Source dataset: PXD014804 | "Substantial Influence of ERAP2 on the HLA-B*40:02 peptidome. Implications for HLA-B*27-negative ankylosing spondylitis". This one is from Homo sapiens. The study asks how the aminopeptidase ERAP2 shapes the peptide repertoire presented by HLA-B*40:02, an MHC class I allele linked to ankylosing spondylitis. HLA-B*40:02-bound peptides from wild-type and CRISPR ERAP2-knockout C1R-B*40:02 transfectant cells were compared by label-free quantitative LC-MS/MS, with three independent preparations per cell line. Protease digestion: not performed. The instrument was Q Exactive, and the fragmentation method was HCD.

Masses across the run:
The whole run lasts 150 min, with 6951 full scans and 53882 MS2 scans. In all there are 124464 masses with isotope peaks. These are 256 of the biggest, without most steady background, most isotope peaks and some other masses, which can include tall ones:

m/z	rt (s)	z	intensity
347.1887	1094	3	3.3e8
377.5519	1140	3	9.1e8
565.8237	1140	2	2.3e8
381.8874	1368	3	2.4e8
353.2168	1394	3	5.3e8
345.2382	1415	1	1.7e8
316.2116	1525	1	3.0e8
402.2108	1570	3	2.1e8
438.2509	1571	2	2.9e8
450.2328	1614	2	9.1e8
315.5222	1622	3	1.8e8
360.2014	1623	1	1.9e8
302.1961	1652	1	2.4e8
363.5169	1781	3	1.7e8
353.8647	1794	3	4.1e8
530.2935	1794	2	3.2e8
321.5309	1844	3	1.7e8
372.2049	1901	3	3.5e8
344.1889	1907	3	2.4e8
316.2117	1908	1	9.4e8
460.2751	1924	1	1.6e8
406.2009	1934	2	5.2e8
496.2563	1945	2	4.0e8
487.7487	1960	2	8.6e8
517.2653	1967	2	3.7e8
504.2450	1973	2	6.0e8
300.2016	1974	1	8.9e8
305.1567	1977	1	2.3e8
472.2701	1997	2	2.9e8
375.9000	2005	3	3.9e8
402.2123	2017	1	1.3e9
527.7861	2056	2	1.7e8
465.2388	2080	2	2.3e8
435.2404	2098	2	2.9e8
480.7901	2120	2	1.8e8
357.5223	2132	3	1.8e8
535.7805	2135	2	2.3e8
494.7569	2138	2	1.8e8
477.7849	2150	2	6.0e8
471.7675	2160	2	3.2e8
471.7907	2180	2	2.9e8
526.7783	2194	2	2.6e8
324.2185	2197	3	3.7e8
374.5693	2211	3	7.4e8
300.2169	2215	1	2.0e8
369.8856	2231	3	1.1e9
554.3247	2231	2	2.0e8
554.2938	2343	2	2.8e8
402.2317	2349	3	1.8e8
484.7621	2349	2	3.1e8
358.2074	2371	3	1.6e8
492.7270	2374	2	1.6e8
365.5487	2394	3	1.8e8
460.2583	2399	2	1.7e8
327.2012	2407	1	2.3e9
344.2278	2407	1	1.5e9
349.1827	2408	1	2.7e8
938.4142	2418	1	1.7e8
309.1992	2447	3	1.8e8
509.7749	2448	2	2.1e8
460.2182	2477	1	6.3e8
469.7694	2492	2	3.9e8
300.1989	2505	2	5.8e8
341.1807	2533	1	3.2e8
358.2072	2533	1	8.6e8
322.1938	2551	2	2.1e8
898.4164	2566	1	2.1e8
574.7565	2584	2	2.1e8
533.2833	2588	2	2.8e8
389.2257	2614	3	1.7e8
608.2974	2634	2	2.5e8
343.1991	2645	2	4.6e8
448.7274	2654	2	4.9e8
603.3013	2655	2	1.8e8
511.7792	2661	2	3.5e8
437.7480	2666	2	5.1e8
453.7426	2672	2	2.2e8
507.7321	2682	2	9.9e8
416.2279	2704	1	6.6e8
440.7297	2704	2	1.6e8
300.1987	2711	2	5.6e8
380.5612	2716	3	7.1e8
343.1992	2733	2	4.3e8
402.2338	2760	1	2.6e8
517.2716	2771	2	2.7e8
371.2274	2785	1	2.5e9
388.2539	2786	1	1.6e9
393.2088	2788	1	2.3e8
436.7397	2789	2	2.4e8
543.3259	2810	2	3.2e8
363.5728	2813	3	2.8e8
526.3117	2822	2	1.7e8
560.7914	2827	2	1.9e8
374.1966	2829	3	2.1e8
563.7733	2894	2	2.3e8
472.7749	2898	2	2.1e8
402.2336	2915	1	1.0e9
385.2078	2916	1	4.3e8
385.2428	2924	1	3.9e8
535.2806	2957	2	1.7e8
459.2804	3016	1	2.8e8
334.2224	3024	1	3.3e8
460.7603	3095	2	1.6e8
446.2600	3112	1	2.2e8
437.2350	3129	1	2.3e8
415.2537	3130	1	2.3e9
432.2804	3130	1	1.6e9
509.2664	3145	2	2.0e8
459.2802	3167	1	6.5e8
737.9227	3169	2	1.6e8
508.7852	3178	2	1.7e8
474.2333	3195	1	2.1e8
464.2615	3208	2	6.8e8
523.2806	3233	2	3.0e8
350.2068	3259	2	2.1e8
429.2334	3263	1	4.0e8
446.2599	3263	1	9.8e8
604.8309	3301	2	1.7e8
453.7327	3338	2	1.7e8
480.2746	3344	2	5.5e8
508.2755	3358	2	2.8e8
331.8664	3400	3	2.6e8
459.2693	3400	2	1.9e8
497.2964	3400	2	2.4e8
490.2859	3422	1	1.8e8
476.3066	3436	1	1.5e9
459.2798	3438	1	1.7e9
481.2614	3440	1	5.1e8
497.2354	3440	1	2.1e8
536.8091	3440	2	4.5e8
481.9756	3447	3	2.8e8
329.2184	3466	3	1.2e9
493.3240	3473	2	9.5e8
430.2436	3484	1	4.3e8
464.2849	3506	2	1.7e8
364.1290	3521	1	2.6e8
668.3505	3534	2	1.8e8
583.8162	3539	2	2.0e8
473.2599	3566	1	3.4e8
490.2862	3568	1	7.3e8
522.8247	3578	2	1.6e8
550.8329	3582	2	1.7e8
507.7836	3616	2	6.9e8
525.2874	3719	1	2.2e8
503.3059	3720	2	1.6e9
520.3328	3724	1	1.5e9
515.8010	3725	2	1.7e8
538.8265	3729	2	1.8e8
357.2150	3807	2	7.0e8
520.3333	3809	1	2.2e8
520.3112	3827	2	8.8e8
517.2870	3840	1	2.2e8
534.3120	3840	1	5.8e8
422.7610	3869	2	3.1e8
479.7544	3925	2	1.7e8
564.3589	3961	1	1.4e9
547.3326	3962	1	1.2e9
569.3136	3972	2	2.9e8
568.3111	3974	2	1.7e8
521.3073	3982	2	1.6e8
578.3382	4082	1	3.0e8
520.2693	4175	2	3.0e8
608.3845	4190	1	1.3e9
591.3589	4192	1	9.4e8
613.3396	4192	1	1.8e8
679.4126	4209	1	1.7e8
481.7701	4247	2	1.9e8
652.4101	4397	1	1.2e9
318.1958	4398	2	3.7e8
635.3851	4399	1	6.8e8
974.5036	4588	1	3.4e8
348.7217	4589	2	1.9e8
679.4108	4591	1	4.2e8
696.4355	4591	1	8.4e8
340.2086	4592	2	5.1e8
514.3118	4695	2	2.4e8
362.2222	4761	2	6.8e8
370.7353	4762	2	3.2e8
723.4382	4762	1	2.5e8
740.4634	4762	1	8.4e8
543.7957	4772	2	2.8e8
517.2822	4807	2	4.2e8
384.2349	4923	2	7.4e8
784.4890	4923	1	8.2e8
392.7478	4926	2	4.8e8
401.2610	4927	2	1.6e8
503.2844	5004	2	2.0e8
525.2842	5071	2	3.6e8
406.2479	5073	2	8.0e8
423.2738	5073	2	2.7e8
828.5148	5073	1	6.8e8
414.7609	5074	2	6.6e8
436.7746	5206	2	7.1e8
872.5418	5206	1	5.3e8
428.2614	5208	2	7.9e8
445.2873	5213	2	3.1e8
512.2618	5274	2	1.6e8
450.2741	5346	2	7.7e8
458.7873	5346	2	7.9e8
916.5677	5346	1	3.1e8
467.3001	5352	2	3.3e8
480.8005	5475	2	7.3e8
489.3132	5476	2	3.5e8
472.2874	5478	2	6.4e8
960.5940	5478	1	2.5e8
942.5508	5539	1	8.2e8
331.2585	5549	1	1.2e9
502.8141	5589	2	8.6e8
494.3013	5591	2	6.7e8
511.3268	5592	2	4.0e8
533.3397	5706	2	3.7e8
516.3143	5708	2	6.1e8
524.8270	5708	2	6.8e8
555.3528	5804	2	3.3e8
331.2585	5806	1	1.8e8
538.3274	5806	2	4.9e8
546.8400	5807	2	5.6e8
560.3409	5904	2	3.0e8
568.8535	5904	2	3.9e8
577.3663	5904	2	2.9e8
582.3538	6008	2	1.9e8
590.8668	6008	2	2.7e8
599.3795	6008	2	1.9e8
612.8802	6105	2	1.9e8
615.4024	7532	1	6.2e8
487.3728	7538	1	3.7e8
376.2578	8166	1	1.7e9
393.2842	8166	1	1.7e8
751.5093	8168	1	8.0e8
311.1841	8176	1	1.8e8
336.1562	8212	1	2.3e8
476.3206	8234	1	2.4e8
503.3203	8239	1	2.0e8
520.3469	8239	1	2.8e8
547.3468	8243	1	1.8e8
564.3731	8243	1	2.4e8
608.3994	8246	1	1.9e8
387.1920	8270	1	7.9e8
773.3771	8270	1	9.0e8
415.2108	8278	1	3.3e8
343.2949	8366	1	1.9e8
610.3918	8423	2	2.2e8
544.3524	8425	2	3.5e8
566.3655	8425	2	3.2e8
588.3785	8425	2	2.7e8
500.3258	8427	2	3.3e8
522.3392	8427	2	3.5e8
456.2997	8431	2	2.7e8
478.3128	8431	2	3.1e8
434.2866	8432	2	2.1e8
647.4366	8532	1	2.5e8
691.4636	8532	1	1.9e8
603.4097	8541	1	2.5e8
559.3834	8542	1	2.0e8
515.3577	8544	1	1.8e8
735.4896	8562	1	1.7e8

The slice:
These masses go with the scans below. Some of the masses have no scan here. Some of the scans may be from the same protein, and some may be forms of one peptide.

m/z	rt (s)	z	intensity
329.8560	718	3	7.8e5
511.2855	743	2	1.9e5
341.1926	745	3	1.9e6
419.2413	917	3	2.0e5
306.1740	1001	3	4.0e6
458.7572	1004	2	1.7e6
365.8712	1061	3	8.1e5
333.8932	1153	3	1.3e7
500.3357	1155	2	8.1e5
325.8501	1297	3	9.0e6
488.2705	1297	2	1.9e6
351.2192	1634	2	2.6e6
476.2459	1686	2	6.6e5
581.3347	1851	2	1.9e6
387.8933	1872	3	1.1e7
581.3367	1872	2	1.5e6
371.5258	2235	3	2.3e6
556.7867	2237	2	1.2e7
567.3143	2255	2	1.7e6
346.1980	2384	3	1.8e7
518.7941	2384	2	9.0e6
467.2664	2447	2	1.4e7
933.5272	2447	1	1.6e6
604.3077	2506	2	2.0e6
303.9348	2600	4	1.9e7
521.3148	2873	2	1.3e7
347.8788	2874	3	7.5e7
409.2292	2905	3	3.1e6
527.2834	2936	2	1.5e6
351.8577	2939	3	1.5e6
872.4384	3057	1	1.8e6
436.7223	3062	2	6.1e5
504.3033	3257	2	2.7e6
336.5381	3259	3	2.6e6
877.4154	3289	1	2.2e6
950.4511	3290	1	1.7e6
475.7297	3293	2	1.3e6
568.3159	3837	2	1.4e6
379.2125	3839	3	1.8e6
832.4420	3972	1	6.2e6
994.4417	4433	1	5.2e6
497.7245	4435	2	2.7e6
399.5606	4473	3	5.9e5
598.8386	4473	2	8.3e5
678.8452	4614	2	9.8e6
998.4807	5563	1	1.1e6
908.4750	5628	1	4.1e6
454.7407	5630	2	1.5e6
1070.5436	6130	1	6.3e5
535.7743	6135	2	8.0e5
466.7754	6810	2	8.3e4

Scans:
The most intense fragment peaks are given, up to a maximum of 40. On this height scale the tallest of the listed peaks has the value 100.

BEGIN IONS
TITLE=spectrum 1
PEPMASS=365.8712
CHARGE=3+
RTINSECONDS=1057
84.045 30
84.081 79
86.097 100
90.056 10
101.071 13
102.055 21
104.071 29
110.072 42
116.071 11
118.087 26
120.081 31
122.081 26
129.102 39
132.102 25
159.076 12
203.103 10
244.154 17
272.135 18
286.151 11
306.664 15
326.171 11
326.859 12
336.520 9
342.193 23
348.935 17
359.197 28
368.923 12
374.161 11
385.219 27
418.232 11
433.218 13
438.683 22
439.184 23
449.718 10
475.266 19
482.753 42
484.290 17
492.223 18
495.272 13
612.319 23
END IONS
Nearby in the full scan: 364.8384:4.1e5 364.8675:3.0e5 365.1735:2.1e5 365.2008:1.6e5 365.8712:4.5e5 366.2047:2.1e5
Match: RDLVHRQTA - 0.99
Source protein: Splicing factor 3B subunit 1 (SF3B1, O75533)
Interpreted peaks:
- y1, 90.056
- y4, 475.266
- y5, 612.319
- y5^2, 306.664
- b2, 272.135
- b3, 385.219
- b4, 484.290
- b8-17^2, 495.272
- imm Q-17, 84.045
- imm L/I, 86.097
- imm Q, 101.071
- imm H, 110.072

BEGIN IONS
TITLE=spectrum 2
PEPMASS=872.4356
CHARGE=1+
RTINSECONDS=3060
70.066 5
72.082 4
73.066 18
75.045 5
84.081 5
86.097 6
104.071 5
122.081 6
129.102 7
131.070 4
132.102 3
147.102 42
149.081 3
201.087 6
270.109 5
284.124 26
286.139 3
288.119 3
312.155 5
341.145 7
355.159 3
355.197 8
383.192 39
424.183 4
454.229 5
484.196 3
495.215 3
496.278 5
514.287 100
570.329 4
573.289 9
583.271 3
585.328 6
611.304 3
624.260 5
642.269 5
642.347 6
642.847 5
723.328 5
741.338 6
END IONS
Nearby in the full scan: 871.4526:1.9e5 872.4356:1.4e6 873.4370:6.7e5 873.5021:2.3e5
Match: AESAPGEVI - 0.99
Source protein: Neurabin-2 (PPP1R9B, Q96SB3)
Interpreted peaks:
- y1, 132.102
- y5, 514.287
- y6, 585.328
- b2, 201.087
- b3, 288.119
- b7, 642.269
- b8, 741.338
- y5-18, 496.278
- b4-18, 341.145
- b6-18, 495.215
- b7-18, 624.260
- b8-18, 723.328
- PGE internal, 284.124
- GEV internal, 286.139
- APGE internal, 355.159
- PGEV internal, 383.192
- imm P, 70.066
- imm V, 72.082
- imm L/I, 86.097

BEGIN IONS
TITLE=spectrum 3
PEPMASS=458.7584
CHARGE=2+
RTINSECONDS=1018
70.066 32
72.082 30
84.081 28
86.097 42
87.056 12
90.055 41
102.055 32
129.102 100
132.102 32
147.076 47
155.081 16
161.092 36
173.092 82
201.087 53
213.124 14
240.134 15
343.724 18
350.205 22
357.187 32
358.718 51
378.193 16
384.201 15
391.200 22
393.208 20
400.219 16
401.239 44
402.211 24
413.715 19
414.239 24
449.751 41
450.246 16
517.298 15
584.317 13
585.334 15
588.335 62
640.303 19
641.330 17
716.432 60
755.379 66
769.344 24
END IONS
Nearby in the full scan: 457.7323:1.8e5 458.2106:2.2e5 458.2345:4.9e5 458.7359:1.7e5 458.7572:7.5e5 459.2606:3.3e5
Match: AEKAKAGEL - 0.99
Source protein: Splicing factor 3B subunit 1 (SF3B1, O75533)
Interpreted peaks:
- y1, 132.102
- y5, 517.298
- y6, 588.335
- y7, 716.432
- y7^2, 358.718
- b2, 201.087
- b4, 400.219
- b8^2, 393.208
- y7-17^2, 350.205
- y8-18^2, 414.239
- a2, 173.092
- p-18^2, 449.751
- p-17^2, 450.246
- imm K-17, 84.081
- imm L/I, 86.097
- imm E, 102.055

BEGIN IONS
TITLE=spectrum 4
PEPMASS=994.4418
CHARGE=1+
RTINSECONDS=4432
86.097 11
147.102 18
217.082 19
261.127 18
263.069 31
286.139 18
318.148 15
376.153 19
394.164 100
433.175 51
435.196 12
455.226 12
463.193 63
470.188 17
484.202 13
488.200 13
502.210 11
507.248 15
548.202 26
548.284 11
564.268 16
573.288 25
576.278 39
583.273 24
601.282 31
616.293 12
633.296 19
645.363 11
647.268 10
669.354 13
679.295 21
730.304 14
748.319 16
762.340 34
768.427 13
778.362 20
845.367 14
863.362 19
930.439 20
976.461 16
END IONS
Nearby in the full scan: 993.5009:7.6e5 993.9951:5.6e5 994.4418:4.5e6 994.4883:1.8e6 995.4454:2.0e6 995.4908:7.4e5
Match: SEVDGLM(+15.99)DL - 0.99
Source protein: Dehydrodolichyl diphosphate synthase complex subunit DHDDS (DHDDS, Q86SQ9)
Interpreted peaks:
- y3, 394.164
- y4, 507.248
- y5, 564.268
- y6, 679.295
- y7, 778.362
- b2, 217.082
- b5, 488.200
- b6, 601.282
- b7, 748.319
- y3-18, 376.153
- b5-18, 470.188
- b6-18, 583.273
- b7-18, 730.304
- a6, 573.288
- p-64, 930.439
- DGL internal, 286.139
- GLM(+15.99) internal, 318.148
- DGLM(+15.99) internal, 433.175
- imm L/I, 86.097

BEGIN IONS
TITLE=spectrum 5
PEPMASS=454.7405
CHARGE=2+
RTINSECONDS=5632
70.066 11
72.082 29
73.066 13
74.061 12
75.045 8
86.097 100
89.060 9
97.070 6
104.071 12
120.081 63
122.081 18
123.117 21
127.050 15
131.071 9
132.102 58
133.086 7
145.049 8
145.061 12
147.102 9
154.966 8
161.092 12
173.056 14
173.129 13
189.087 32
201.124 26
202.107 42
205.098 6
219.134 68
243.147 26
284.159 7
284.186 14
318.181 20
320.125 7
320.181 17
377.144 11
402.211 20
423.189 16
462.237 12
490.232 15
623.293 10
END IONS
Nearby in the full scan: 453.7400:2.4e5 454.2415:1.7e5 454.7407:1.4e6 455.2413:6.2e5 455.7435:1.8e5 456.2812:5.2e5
Match: GDFGLVTSL - 0.99
Source protein: Interferon-induced, double-stranded RNA-activated protein kinase (EIF2AK2, P19525)
Interpreted peaks:
- y1, 132.102
- y2, 219.134
- y3, 320.181
- b2, 173.056
- b3, 320.125
- b4, 377.144
- b5, 490.232
- y2-18, 201.124
- a2, 145.061
- a5, 462.237
- TS-28 internal, 161.092
- TS internal, 189.087
- FG internal, 205.098
- FGL internal, 318.181
- imm V, 72.082
- imm T, 74.061
- imm L/I, 86.097
- imm F, 120.081

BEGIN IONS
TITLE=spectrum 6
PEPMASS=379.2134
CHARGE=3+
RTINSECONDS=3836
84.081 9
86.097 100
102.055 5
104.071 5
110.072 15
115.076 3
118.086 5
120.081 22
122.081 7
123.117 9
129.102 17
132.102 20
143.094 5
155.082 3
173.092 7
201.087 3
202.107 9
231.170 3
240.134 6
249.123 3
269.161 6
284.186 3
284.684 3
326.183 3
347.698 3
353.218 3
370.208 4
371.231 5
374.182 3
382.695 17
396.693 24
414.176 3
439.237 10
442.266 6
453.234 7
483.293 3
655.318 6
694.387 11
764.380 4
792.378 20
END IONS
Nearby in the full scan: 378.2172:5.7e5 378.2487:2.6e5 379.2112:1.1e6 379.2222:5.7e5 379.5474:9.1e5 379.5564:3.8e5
Match: FEHIQHIVI - 0.99
Source protein: Schlafen family member 13 (SLFN13, Q68D06) (or a close relative)
Interpreted peaks:
- y1, 132.102
- y2, 231.170
- b3, 414.176
- b5, 655.318
- b6, 792.378
- b6^2, 396.693
- b7^2, 453.234
- y6-17^2, 353.218
- a2, 249.123
- a6, 764.380
- imm L/I, 86.097
- imm E, 102.055
- imm H, 110.072
- imm F, 120.081
Further peaks fit a co-eluting peptide: AEKLPNLTHL (3+), giving b2 201.087, y2 269.161, y3 370.208, b4 442.266, y4 483.293, y6 694.387

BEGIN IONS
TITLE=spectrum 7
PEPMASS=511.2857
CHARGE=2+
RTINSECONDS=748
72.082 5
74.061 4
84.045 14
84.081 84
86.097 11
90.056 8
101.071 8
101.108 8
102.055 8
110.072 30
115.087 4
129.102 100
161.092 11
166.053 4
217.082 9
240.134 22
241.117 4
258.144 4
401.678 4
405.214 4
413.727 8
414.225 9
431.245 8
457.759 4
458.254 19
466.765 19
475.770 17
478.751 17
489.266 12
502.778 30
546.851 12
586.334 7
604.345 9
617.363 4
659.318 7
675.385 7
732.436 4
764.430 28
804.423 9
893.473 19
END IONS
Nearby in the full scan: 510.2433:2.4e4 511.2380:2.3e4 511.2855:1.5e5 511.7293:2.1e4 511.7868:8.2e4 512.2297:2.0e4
Match: KEFKAKEAA - 0.99
Source protein: V-type proton ATPase subunit G 1 (ATP6V1G1, O75348)
Interpreted peaks:
- y1, 90.056
- y2, 161.092
- y5, 489.266
- y6, 617.363
- y7, 764.430
- y8, 893.473
- b2, 258.144
- b3, 405.214
- b5, 604.345
- b6, 732.436
- b7^2, 431.245
- b8^2, 466.765
- b2-18, 240.134
- b2-17, 241.117
- b5-18, 586.334
- b8-18^2, 457.759
- b8-17^2, 458.254
- a1, 101.108
- p-17^2, 502.778
- imm E-18, 84.045
- imm K-17, 84.081
- imm E, 102.055

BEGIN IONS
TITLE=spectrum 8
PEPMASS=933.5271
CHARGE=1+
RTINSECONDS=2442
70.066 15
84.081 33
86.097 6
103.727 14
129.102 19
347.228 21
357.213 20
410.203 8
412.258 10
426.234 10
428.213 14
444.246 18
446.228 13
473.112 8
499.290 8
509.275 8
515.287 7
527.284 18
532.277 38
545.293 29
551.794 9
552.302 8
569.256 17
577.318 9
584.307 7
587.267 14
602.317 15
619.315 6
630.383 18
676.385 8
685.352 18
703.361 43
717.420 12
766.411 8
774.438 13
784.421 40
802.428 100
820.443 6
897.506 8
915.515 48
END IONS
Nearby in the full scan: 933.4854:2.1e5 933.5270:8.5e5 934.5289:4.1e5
Match: KEVSTGTVL - 0.99
Source protein: Filamin-A-interacting protein 1 (FILIP1, Q7Z7B0)
Interpreted peaks:
- y6, 577.318
- y7, 676.385
- b3, 357.213
- b4, 444.246
- b5, 545.293
- b6, 602.317
- b7, 703.361
- b8, 802.428
- b4-18, 426.234
- b5-18, 527.284
- b6-18, 584.307
- b7-18, 685.352
- b8-18, 784.421
- a8, 774.438
- p-18, 915.515
- imm K-17, 84.081
- imm L/I, 86.097

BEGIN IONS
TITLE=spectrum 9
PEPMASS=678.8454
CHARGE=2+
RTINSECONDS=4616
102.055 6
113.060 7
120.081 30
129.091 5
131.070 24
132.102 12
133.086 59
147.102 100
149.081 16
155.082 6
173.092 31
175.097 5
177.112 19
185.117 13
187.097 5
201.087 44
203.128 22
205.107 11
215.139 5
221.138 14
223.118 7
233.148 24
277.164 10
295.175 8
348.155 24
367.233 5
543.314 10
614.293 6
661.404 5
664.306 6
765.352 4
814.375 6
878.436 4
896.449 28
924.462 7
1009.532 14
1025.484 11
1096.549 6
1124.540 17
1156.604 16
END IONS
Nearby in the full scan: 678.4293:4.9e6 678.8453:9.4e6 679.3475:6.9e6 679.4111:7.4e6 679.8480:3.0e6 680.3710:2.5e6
Match: AEFLSEHPNVTL - 0.99
Source protein: DNA dC->dU-editing enzyme APOBEC-3B (APOBEC3B, Q9UH17)
Interpreted peaks:
- y1, 132.102
- y2, 233.148
- y5, 543.314
- y8, 896.449
- y9, 1009.532
- y10, 1156.604
- b2, 201.087
- b3, 348.155
- b7, 814.375
- b10, 1124.540
- y2-18, 215.139
- y8-18, 878.436
- a2, 173.092
- a10, 1096.549
- imm E, 102.055
- imm F, 120.081

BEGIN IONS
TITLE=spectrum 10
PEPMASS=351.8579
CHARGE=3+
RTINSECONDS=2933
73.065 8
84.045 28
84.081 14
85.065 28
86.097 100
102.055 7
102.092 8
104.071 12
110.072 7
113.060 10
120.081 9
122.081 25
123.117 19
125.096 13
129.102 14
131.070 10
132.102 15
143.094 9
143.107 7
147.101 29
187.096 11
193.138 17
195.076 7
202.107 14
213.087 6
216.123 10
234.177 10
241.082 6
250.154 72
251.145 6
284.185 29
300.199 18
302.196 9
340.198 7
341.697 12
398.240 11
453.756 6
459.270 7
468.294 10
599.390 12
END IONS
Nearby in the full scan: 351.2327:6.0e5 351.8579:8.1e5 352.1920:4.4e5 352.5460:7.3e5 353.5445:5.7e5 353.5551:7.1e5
Match: EELDVKHAL - 0.99
Source protein: Structural maintenance of chromosomes protein 6 (SMC6, Q96SB8)
Interpreted peaks:
- y1, 132.102
- y3, 340.198
- y4, 468.294
- y5^2, 284.185
- y6^2, 341.697
- y7^2, 398.240
- y8-18^2, 453.756
- b2-18, 241.082
- a1, 102.055
- imm E-18, 84.045
- imm K-17, 84.081
- imm L/I, 86.097
- imm H, 110.072

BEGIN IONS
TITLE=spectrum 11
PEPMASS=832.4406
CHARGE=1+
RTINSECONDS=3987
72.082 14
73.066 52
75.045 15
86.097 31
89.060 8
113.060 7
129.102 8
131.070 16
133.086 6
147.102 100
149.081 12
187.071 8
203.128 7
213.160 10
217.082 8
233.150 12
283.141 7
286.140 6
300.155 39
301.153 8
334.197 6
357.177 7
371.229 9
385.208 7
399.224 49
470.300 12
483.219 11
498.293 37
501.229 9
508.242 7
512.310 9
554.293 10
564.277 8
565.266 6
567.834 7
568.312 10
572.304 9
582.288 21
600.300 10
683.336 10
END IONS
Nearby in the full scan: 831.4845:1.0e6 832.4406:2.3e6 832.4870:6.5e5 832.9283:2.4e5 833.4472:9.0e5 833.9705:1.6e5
Match: GELGGSVTI - 0.98
Source protein: Immunoglobulin mu Fc receptor (FCMR, O60667)
Interpreted peaks:
- y2, 233.150
- b2, 187.071
- b3, 300.155
- b4, 357.177
- b6, 501.229
- b7, 600.300
- b6-18, 483.219
- b7-18, 582.288
- b8-18, 683.336
- a7, 572.304
- GGSV internal, 301.153
- imm V, 72.082
- imm L/I, 86.097

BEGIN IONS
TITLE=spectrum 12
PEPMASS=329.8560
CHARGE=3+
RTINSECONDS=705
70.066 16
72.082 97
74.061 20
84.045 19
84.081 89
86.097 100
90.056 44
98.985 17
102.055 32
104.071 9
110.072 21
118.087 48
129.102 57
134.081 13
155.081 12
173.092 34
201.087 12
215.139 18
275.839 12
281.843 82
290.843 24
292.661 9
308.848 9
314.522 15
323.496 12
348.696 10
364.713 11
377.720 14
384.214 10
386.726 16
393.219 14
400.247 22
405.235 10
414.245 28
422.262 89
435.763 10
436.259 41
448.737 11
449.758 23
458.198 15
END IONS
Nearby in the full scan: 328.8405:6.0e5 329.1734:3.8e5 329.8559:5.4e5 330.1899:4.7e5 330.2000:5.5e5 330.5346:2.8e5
Match: GERDKKLAA - 0.65
Source protein: Ubiquitin-conjugating enzyme E2 S (UBE2S, Q16763), if the peptide is right
Interpreted peaks:
- y1, 90.056
- b4, 458.198
- b7^2, 414.245
- b8^2, 449.758
- b6-18^2, 348.696
- b7-18^2, 405.235
- imm E-18, 84.045
- imm K-17, 84.081
- imm L/I, 86.097
- imm E, 102.055

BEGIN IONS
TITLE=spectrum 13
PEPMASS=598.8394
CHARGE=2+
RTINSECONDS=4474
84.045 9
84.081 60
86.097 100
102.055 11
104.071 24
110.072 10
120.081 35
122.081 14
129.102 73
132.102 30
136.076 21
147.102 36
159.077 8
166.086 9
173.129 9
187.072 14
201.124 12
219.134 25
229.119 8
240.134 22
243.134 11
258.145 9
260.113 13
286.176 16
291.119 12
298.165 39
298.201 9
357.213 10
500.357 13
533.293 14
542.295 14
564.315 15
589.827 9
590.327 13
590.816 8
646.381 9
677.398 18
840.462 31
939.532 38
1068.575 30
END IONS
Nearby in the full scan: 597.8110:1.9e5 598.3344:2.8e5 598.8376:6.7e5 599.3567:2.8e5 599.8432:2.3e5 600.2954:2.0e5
Match: KEVYLFERI - 0.98
Source protein: Vacuolar protein sorting-associated protein 45 (VPS45, Q9NRW7)
Interpreted peaks:
- y1, 132.102
- y4, 564.315
- y5, 677.398
- y6, 840.462
- y7, 939.532
- y8, 1068.575
- b2, 258.145
- b3, 357.213
- b8^2, 533.293
- b2-18, 240.134
- p-17^2, 590.327
- EV-28 internal, 201.124
- EV internal, 229.119
- imm E-18, 84.045
- imm K-17, 84.081
- imm L/I, 86.097
- imm E, 102.055
- imm F, 120.081
- imm Y, 136.076

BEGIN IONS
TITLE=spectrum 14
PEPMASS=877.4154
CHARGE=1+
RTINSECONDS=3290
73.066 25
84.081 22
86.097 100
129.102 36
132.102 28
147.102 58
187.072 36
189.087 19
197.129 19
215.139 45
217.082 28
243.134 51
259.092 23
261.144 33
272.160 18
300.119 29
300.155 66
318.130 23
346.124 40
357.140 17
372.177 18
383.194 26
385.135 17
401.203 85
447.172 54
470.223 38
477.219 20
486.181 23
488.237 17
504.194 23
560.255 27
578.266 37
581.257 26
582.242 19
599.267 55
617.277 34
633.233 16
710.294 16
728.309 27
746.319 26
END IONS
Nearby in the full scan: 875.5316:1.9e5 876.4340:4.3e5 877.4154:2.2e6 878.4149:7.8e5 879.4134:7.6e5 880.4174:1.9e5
Match: GEITSEEL - 0.99
Source protein: E3 ubiquitin-protein ligase RNF6 (RNF6, Q9Y252)
Interpreted peaks:
- y1, 132.102
- y2, 261.144
- y4, 477.219
- y5, 578.266
- b2, 187.072
- b3, 300.155
- b4, 401.203
- b5, 488.237
- b6, 617.277
- b7, 746.319
- y2-18, 243.134
- y3-18, 372.177
- y5-18, 560.255
- b4-18, 383.194
- b5-18, 470.223
- b6-18, 599.267
- b7-18, 728.309
- a3, 272.160
- TS internal, 189.087
- IT-18 internal, 197.129
- IT internal, 215.139
- SE internal, 217.082
- EE internal, 259.092
- TSE-18 internal, 300.119
- TSE internal, 318.130
- SEE internal, 346.124
- TSEE internal, 447.172
- imm L/I, 86.097

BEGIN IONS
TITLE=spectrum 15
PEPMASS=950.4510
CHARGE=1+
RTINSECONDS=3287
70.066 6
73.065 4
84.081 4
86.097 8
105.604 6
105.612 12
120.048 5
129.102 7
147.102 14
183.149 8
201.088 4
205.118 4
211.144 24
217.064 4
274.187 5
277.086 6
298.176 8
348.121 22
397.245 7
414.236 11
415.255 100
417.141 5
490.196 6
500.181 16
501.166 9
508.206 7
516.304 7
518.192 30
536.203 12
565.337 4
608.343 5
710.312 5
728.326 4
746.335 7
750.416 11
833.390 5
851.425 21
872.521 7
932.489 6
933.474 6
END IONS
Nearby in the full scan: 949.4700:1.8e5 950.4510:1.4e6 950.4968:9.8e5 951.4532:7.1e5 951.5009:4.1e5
Match: AEM(+15.99)STPLSV - 0.99
Source protein: Receptor-interacting serine/threonine-protein kinase 1 (RIPK1, Q13546)
Interpreted peaks:
- y2, 205.118
- y4, 415.255
- y5, 516.304
- b2, 201.088
- b3, 348.121
- b5, 536.203
- b7, 746.335
- y4-18, 397.245
- b4-18, 417.141
- b5-18, 518.192
- b7-18, 728.326
- a5, 508.206
- PL-28 internal, 183.149
- PL internal, 211.144
- EM(+15.99) internal, 277.086
- PLS internal, 298.176
- imm P, 70.066
- imm L/I, 86.097

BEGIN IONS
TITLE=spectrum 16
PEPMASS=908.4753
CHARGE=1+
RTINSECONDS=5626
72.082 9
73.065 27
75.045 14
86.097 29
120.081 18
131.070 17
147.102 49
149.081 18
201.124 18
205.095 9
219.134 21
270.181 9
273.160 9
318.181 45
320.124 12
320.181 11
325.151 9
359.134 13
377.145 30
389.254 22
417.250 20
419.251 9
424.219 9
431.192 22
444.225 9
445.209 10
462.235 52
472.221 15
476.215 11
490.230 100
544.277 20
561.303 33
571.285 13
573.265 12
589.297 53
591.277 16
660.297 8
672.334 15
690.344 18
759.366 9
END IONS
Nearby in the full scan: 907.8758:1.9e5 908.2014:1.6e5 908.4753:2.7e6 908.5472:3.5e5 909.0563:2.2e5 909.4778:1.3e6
The same neutral mass as scan 5, at another charge and at about the same time. Shared peaks include that scan's b3, b4, b5, y2 and y3.
Match: GDFGLVTSL - 0.99
Source protein: Interferon-induced, double-stranded RNA-activated protein kinase (EIF2AK2, P19525)
Interpreted peaks:
- y2, 219.134
- y3, 320.181
- y4, 419.251
- b3, 320.124
- b4, 377.145
- b5, 490.230
- b6, 589.297
- b7, 690.344
- y2-18, 201.124
- b4-18, 359.134
- b5-18, 472.221
- b6-18, 571.285
- b7-18, 672.334
- b8-18, 759.366
- a5, 462.235
- a6, 561.303
- FG internal, 205.095
- GLV internal, 270.181
- FGL internal, 318.181
- FGLV internal, 417.250
- imm V, 72.082
- imm L/I, 86.097
- imm F, 120.081

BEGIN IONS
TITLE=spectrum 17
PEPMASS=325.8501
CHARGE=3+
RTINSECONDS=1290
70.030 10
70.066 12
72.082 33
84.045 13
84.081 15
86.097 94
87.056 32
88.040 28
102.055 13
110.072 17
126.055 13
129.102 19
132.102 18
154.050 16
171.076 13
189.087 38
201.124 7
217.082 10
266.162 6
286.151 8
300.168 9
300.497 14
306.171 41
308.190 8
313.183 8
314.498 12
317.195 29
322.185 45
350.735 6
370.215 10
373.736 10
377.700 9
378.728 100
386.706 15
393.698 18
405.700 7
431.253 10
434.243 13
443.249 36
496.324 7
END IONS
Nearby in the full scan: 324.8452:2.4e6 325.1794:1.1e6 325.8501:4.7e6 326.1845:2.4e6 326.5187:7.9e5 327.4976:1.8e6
Match: NDIHHKVL - 0.99
Source protein: Ras GTPase-activating protein-binding protein 2 (G3BP2, Q9UN86)
Interpreted peaks:
- y1, 132.102
- y4, 496.324
- y5^2, 317.195
- y6^2, 373.736
- y7^2, 431.253
- a1, 87.056
- imm V, 72.082
- imm K-17, 84.081
- imm L/I, 86.097
- imm D, 88.040
- imm H, 110.072

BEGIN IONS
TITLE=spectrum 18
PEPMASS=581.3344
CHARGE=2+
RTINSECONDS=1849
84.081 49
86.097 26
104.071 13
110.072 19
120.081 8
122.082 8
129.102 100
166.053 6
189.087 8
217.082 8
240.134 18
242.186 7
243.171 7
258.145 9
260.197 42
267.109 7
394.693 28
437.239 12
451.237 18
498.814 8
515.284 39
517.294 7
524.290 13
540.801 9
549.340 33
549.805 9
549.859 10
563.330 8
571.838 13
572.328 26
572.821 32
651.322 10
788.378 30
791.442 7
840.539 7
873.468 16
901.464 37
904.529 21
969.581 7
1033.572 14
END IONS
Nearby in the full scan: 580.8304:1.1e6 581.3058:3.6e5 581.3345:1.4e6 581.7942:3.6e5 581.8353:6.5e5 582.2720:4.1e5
Match: KELEVRKLM(+15.99) - 0.99
Source protein: NADH dehydrogenase [ubiquinone] 1 beta subcomplex subunit 5, mitochondrial (NDUFB5, O43674)
Interpreted peaks:
- y1, 166.053
- y4, 563.330
- y6, 791.442
- y7, 904.529
- y8, 1033.572
- y8^2, 517.294
- b2, 258.145
- b8^2, 498.814
- b2-18, 240.134
- p-64^2, 549.340
- p-18^2, 572.328
- p-17^2, 572.821
- imm K-17, 84.081
- imm L/I, 86.097

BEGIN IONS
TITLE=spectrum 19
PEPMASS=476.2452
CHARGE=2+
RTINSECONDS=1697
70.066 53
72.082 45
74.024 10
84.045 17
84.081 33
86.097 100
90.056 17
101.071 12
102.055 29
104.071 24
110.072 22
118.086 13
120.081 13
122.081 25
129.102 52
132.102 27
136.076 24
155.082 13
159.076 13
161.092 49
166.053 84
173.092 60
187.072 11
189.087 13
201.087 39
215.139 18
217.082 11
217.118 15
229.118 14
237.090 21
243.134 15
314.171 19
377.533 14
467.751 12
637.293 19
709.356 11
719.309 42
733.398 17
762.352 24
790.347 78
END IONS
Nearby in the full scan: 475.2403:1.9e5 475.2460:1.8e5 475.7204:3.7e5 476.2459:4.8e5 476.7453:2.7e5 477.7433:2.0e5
Match: LEKGSLSAM(+15.99) - 0.90
Source protein: Glutathione S-transferase kappa 1 (GSTK1, Q9Y2Q3)
Interpreted peaks:
- y1, 166.053
- y2, 237.090
- y7, 709.356
- b2, 243.134
- y2-64, 173.092
- a2, 215.139
- imm E-18, 84.045
- imm K-17, 84.081
- imm L/I, 86.097
- imm E, 102.055

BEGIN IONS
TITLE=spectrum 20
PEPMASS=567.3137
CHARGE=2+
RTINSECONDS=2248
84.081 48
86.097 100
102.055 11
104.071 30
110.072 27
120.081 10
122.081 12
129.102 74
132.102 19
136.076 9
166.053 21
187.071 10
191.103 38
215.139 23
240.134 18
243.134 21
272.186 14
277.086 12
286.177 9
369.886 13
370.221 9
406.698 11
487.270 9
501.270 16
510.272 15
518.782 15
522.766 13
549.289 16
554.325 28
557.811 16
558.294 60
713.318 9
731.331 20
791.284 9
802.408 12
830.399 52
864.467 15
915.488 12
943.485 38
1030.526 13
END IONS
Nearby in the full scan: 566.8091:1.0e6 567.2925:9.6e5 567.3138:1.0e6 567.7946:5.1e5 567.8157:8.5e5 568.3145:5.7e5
Match: KEKLQIVEM(+15.99) - 0.60
Source protein: Serpin H1 (SERPINH1, P50454), if the peptide is right
Interpreted peaks:
- y1, 166.053
- y2-18, 277.086
- b2-18, 240.134
- imm K-17, 84.081
- imm L/I, 86.097
- imm E, 102.055

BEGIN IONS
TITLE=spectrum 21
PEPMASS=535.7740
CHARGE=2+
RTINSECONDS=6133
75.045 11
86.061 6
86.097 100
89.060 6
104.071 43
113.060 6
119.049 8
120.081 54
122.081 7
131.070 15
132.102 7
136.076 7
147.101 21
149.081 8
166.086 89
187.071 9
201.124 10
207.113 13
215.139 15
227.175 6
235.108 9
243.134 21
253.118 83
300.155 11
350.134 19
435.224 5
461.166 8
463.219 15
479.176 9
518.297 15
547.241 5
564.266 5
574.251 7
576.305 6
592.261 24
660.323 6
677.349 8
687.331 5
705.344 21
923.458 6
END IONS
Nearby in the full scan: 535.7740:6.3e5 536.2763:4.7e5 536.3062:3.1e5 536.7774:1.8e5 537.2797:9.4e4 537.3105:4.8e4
Match: IEYGEILSF - 0.99
Source protein: Schlafen family member 13 (SLFN13, Q68D06)
Interpreted peaks:
- y1, 166.086
- y2, 253.118
- b2, 243.134
- b4, 463.219
- b5, 592.261
- b6, 705.344
- y2-18, 235.108
- b5-18, 574.251
- b6-18, 687.331
- a2, 215.139
- a4, 435.224
- a5, 564.266
- a6, 677.349
- GE internal, 187.071
- LS internal, 201.124
- IL internal, 227.175
- GEI internal, 300.155
- EYG internal, 350.134
- EYGE internal, 479.176
- imm L/I, 86.097
- imm F, 120.081
- imm Y, 136.076

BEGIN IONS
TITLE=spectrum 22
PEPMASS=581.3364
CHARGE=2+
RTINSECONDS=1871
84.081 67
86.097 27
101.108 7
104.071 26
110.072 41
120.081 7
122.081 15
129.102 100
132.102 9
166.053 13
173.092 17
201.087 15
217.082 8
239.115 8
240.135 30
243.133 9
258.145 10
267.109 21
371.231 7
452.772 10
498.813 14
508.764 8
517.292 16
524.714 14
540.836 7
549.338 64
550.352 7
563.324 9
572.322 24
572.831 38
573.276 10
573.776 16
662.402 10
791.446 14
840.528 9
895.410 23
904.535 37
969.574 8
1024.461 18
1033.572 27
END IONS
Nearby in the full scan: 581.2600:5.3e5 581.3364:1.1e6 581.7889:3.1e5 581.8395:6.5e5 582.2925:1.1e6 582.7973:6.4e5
Same precursor as scan 18 and at about the same time. Recurring here: that scan's b2, b8^2, y1, y4, y6, y7, y8 and y8^2.
Match: KELEVRKLM(+15.99) - 0.99
Source protein: NADH dehydrogenase [ubiquinone] 1 beta subcomplex subunit 5, mitochondrial (NDUFB5, O43674)
Interpreted peaks:
- y1, 166.053
- y4, 563.324
- y5, 662.402
- y6, 791.446
- y7, 904.535
- y7^2, 452.772
- y8, 1033.572
- y8^2, 517.292
- b2, 258.145
- b3, 371.231
- b8^2, 498.813
- y7-64, 840.528
- y8-64, 969.574
- b2-18, 240.135
- a1, 101.108
- p-64^2, 549.338
- p-18^2, 572.322
- p-17^2, 572.831
- imm K-17, 84.081
- imm L/I, 86.097

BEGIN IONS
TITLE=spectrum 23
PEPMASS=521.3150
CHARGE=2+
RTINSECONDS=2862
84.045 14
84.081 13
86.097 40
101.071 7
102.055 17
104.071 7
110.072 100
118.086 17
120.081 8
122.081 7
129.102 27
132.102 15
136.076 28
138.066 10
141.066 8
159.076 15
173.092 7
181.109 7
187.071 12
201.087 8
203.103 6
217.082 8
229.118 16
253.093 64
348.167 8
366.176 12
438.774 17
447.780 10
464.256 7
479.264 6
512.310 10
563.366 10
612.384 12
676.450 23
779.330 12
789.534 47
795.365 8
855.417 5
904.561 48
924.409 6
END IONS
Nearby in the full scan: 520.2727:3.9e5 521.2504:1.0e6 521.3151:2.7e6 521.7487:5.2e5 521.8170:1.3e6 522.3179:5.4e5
Match: HDILIRKF - 0.99
Source protein: Programmed cell death protein 6 (PDCD6, O75340)
Interpreted peaks:
- y4, 563.366
- y5, 676.450
- y6, 789.534
- y7, 904.561
- b2, 253.093
- b3, 366.176
- b4, 479.264
- b7^2, 438.774
- b3-18, 348.167
- p-18^2, 512.310
- DI internal, 229.118
- imm K-17, 84.081
- imm L/I, 86.097
- imm H, 110.072
- imm F, 120.081

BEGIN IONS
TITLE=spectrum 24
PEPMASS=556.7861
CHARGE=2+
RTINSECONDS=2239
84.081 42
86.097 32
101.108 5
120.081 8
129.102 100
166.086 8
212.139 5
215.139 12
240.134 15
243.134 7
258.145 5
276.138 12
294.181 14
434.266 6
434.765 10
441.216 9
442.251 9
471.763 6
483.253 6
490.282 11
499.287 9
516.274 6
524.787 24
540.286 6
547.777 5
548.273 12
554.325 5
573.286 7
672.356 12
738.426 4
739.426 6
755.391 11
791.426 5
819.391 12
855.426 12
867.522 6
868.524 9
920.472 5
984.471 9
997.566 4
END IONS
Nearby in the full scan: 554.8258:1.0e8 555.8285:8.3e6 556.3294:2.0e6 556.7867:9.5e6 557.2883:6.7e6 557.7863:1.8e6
Match: KESEVVM(+15.99)KF - 0.99
Source protein: ATP-binding cassette sub-family F member 3 (ABCF3, Q9NUQ8)
Interpreted peaks:
- y1, 166.086
- y2, 294.181
- y3, 441.216
- y4, 540.286
- y7, 855.426
- y8, 984.471
- b2, 258.145
- b5, 573.286
- b6, 672.356
- b7, 819.391
- y7-64, 791.426
- y8-64, 920.472
- b2-18, 240.134
- b7-64, 755.391
- a1, 101.108
- p-64^2, 524.787
- p-18^2, 547.777
- p-17^2, 548.273
- imm K-17, 84.081
- imm F, 120.081

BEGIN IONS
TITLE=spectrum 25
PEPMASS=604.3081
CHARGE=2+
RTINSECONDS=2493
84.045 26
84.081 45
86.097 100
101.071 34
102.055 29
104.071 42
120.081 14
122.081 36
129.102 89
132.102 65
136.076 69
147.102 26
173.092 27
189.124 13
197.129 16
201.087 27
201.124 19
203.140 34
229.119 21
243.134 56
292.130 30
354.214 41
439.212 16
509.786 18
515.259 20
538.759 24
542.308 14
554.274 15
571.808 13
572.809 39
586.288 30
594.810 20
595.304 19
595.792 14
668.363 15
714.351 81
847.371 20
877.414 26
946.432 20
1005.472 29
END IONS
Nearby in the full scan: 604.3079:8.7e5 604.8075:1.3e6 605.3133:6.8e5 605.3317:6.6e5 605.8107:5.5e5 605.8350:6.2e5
Match: RETQAQYQAL - 0.99
Source protein: Neurabin-2 (PPP1R9B, Q96SB3)
Interpreted peaks:
- y1, 132.102
- y2, 203.140
- b4, 515.259
- b5, 586.288
- b6, 714.351
- b7, 877.414
- b7^2, 439.212
- b8, 1005.472
- b9^2, 538.759
- p-18^2, 595.304
- p-17^2, 595.792
- QY internal, 292.130
- imm E-18, 84.045
- imm L/I, 86.097
- imm Q, 101.071
- imm E, 102.055
- imm Y, 136.076

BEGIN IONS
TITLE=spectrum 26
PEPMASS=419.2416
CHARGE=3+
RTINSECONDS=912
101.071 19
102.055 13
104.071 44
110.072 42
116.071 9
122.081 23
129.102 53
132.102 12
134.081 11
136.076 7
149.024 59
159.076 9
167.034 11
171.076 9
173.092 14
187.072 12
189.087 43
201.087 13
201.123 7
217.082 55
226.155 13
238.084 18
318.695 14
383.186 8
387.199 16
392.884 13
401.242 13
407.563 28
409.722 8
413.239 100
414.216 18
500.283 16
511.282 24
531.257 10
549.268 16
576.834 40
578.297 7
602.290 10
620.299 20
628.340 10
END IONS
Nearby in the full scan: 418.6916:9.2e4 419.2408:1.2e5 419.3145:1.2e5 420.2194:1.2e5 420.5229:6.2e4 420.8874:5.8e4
Match: unassigned

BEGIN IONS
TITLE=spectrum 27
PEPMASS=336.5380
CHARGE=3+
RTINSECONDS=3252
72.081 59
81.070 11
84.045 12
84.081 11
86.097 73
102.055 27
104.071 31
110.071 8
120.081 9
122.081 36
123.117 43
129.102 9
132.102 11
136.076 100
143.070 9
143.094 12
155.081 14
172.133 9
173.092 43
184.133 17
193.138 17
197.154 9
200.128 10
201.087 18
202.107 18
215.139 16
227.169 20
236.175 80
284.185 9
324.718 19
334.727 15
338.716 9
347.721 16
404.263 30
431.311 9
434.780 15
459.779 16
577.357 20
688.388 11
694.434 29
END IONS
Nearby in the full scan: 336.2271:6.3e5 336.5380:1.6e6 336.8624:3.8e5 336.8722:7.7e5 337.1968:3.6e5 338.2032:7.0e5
Match: AELGIRHVL - 0.90
Source protein: Ubiquitin-conjugating enzyme E2 S (UBE2S, Q16763)
Interpreted peaks:
- y1, 132.102
- y6, 694.434
- y6^2, 347.721
- y7^2, 404.263
- b2, 201.087
- y8-18^2, 459.779
- a2, 173.092
- imm V, 72.081
- imm E-18, 84.045
- imm L/I, 86.097
- imm E, 102.055
- imm H, 110.071

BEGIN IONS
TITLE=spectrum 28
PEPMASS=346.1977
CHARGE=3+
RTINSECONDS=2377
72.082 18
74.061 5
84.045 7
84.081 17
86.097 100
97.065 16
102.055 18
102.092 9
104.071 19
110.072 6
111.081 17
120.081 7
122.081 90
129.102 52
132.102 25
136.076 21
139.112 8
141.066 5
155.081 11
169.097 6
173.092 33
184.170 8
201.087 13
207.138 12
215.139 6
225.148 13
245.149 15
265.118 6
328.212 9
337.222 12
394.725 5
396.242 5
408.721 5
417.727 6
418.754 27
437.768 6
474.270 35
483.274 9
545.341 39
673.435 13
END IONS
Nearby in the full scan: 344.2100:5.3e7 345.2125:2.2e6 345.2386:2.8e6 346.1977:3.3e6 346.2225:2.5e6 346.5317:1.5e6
Match: AEYKGRVTL - 0.99
Source protein: Immunoglobulin mu Fc receptor (FCMR, O60667)
Interpreted peaks:
- y1, 132.102
- y5, 545.341
- y6, 673.435
- y6^2, 337.222
- y6^3, 225.148
- y7^2, 418.754
- y8^2, 483.274
- b2, 201.087
- y2-18, 215.139
- y8-18^2, 474.270
- a2, 173.092
- imm V, 72.082
- imm T, 74.061
- imm E-18, 84.045
- imm K-17, 84.081
- imm L/I, 86.097
- imm E, 102.055
- imm Y, 136.076

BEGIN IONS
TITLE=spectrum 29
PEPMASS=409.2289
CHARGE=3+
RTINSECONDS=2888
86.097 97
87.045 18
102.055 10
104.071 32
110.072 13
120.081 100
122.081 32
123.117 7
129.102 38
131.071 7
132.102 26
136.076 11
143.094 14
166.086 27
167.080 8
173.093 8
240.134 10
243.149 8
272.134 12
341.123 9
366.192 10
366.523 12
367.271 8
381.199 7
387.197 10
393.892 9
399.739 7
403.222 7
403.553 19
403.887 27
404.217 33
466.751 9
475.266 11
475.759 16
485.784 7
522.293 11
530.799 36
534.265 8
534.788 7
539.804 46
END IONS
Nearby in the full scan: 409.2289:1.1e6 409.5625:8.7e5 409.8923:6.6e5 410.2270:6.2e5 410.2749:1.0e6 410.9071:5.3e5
Match: RETFLREKF - 0.98
Source protein: Schlafen family member 13 (SLFN13, Q68D06)
Interpreted peaks:
- y1, 166.086
- b3, 387.197
- b4, 534.265
- b7^2, 466.751
- b8^2, 530.799
- p-18^3, 403.222
- p-17^3, 403.553
- imm L/I, 86.097
- imm E, 102.055
- imm F, 120.081
- p-17^3 13C, 403.887

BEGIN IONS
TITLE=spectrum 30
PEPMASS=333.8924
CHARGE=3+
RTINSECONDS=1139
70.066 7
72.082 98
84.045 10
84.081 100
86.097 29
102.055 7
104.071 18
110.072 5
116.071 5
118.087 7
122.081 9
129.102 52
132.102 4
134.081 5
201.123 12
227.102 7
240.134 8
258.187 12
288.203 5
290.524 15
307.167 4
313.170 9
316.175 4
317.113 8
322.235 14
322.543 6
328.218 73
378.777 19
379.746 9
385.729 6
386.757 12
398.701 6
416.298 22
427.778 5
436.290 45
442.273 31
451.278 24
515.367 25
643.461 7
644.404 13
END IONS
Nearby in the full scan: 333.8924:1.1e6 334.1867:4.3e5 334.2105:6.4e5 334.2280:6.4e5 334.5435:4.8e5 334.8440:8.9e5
Match: KDLKVKRI - 0.90
Source protein: Histone H2A.Z (H2AZ1, P0C0S5) (or a close relative)
Interpreted peaks:
- y1, 132.102
- y2, 288.203
- y3, 416.298
- y4, 515.367
- y4^2, 258.187
- y5, 643.461
- y5^2, 322.235
- y6^2, 378.777
- y7^2, 436.290
- y7-17^2, 427.778
- b2-17, 227.102
- p-17^3, 328.218
- imm V, 72.082
- imm K-17, 84.081
- imm L/I, 86.097

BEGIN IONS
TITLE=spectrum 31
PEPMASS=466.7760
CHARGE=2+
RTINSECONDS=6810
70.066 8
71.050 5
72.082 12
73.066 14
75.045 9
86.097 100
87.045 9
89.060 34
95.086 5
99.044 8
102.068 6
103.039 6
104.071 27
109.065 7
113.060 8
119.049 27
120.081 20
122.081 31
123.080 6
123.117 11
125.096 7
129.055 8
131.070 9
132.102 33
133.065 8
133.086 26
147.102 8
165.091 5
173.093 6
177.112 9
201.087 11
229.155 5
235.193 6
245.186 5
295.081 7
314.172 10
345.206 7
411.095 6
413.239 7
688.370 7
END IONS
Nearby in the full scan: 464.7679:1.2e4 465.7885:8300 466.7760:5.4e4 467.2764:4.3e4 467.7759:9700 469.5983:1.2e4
Match: AELVQFLL - 0.85
Source protein: Melanoma-associated antigen F1 (MAGEF1, Q9HAY2) (or a close relative)
Interpreted peaks:
- y1, 132.102
- y2, 245.186
- b2, 201.087
- b3, 314.172
- b4, 413.239
- b6, 688.370
- a2, 173.093
- imm V, 72.082
- imm L/I, 86.097
- imm F, 120.081

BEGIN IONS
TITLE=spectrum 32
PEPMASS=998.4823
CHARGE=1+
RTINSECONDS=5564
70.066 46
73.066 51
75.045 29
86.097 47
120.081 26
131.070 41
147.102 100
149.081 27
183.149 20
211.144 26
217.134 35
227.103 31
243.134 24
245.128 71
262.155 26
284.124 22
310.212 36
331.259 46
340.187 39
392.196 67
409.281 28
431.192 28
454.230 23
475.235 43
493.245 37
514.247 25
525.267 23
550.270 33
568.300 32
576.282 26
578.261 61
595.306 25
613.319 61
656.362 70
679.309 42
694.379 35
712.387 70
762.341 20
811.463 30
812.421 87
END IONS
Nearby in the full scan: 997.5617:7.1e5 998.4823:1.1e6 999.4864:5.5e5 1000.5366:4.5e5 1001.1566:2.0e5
Match: GEPFFTTSL - 0.99
Source protein: Protein arginine N-methyltransferase 7 (PRMT7, Q9NVM4)
Interpreted peaks:
- y5, 568.300
- y7, 812.421
- b3, 284.124
- b4, 431.192
- b5, 578.261
- b6, 679.309
- b7-18, 762.341
- a5, 550.270
- PFF internal, 392.196
- PFFT internal, 493.245
- imm P, 70.066
- imm L/I, 86.097
- imm F, 120.081

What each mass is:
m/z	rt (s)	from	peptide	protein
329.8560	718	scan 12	GERDKKLAA (uncertain)	UBE2S, if the peptide is right
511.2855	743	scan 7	KEFKAKEAA	ATP6V1G1
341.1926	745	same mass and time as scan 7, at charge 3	KEFKAKEAA	ATP6V1G1
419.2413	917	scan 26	not assigned	-
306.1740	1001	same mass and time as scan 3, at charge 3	AEKAKAGEL	SF3B1
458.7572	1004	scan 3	AEKAKAGEL	SF3B1
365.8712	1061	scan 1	RDLVHRQTA	SF3B1
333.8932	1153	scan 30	KDLKVKRI	H2AZ1 (or a close relative)
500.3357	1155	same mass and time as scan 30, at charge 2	KDLKVKRI	H2AZ1 (or a close relative)
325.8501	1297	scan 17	NDIHHKVL	G3BP2
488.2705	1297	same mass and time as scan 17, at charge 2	NDIHHKVL	G3BP2
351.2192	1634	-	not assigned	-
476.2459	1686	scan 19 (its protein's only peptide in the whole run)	LEKGSLSAM(+15.99)	GSTK1 (rests on one peptide)
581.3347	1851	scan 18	KELEVRKLM(+15.99)	NDUFB5
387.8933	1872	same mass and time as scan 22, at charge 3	KELEVRKLM(+15.99)	NDUFB5
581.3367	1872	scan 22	KELEVRKLM(+15.99)	NDUFB5
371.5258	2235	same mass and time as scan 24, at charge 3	KESEVVM(+15.99)KF	ABCF3
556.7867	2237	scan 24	KESEVVM(+15.99)KF	ABCF3
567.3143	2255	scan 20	KEKLQIVEM(+15.99) (uncertain)	SERPINH1, if the peptide is right
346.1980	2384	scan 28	AEYKGRVTL	FCMR
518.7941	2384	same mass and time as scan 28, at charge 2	AEYKGRVTL	FCMR
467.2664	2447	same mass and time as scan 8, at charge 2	KEVSTGTVL	FILIP1
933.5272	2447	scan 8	KEVSTGTVL	FILIP1
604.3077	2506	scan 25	RETQAQYQAL	PPP1R9B
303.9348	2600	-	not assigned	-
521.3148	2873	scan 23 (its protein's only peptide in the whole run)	HDILIRKF	PDCD6 (rests on one peptide)
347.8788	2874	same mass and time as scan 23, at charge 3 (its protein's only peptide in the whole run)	HDILIRKF	PDCD6 (rests on one peptide)
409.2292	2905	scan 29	RETFLREKF	SLFN13
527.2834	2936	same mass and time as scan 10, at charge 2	EELDVKHAL	SMC6
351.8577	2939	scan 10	EELDVKHAL	SMC6
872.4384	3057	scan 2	AESAPGEVI	PPP1R9B
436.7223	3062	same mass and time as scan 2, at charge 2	AESAPGEVI	PPP1R9B
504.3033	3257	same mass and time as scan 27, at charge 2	AELGIRHVL	UBE2S
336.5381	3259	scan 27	AELGIRHVL	UBE2S
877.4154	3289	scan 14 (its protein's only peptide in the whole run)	GEITSEEL	RNF6 (rests on one peptide)
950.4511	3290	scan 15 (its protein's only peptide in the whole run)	AEM(+15.99)STPLSV	RIPK1 (rests on one peptide)
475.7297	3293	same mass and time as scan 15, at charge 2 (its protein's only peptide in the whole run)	AEM(+15.99)STPLSV	RIPK1 (rests on one peptide)
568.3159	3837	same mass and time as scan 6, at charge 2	FEHIQHIVI	SLFN13 (or a close relative)
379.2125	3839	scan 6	FEHIQHIVI	SLFN13 (or a close relative)
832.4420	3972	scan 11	GELGGSVTI	FCMR
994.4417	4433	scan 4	SEVDGLM(+15.99)DL	DHDDS
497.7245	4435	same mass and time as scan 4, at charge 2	SEVDGLM(+15.99)DL	DHDDS
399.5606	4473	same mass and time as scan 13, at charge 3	KEVYLFERI	VPS45
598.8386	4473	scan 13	KEVYLFERI	VPS45
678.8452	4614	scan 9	AEFLSEHPNVTL	APOBEC3B
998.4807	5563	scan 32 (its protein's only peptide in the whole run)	GEPFFTTSL	PRMT7 (rests on one peptide)
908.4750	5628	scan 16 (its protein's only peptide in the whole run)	GDFGLVTSL	EIF2AK2 (rests on one peptide)
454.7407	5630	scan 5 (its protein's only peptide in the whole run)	GDFGLVTSL	EIF2AK2 (rests on one peptide)
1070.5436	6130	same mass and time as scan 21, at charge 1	IEYGEILSF	SLFN13
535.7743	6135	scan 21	IEYGEILSF	SLFN13
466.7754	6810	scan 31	AELVQFLL	MAGEF1 (or a close relative)

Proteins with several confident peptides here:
- Scans 1 and 3: 2 peptides of Splicing factor 3B subunit 1 (SF3B1, O75533). These scans cover residues 173-181 and 1180-1188 of its 1304 residues.
- Scans 2 and 25: 2 peptides of Neurabin-2 (PPP1R9B, Q96SB3). These scans cover residues 311-319 and 742-751 of its 817 residues.
- Scans 6, 21 and 29: 3 peptides of Schlafen family member 13 (SLFN13, Q68D06). These scans cover residues 198-206 and 651-667 of its 897 residues. 1 of the peptides could also come from a close relative.
- Scans 11 and 28: 2 peptides of Immunoglobulin mu Fc receptor (FCMR, O60667). These scans cover residues 27-35 and 70-78 of its 390 residues.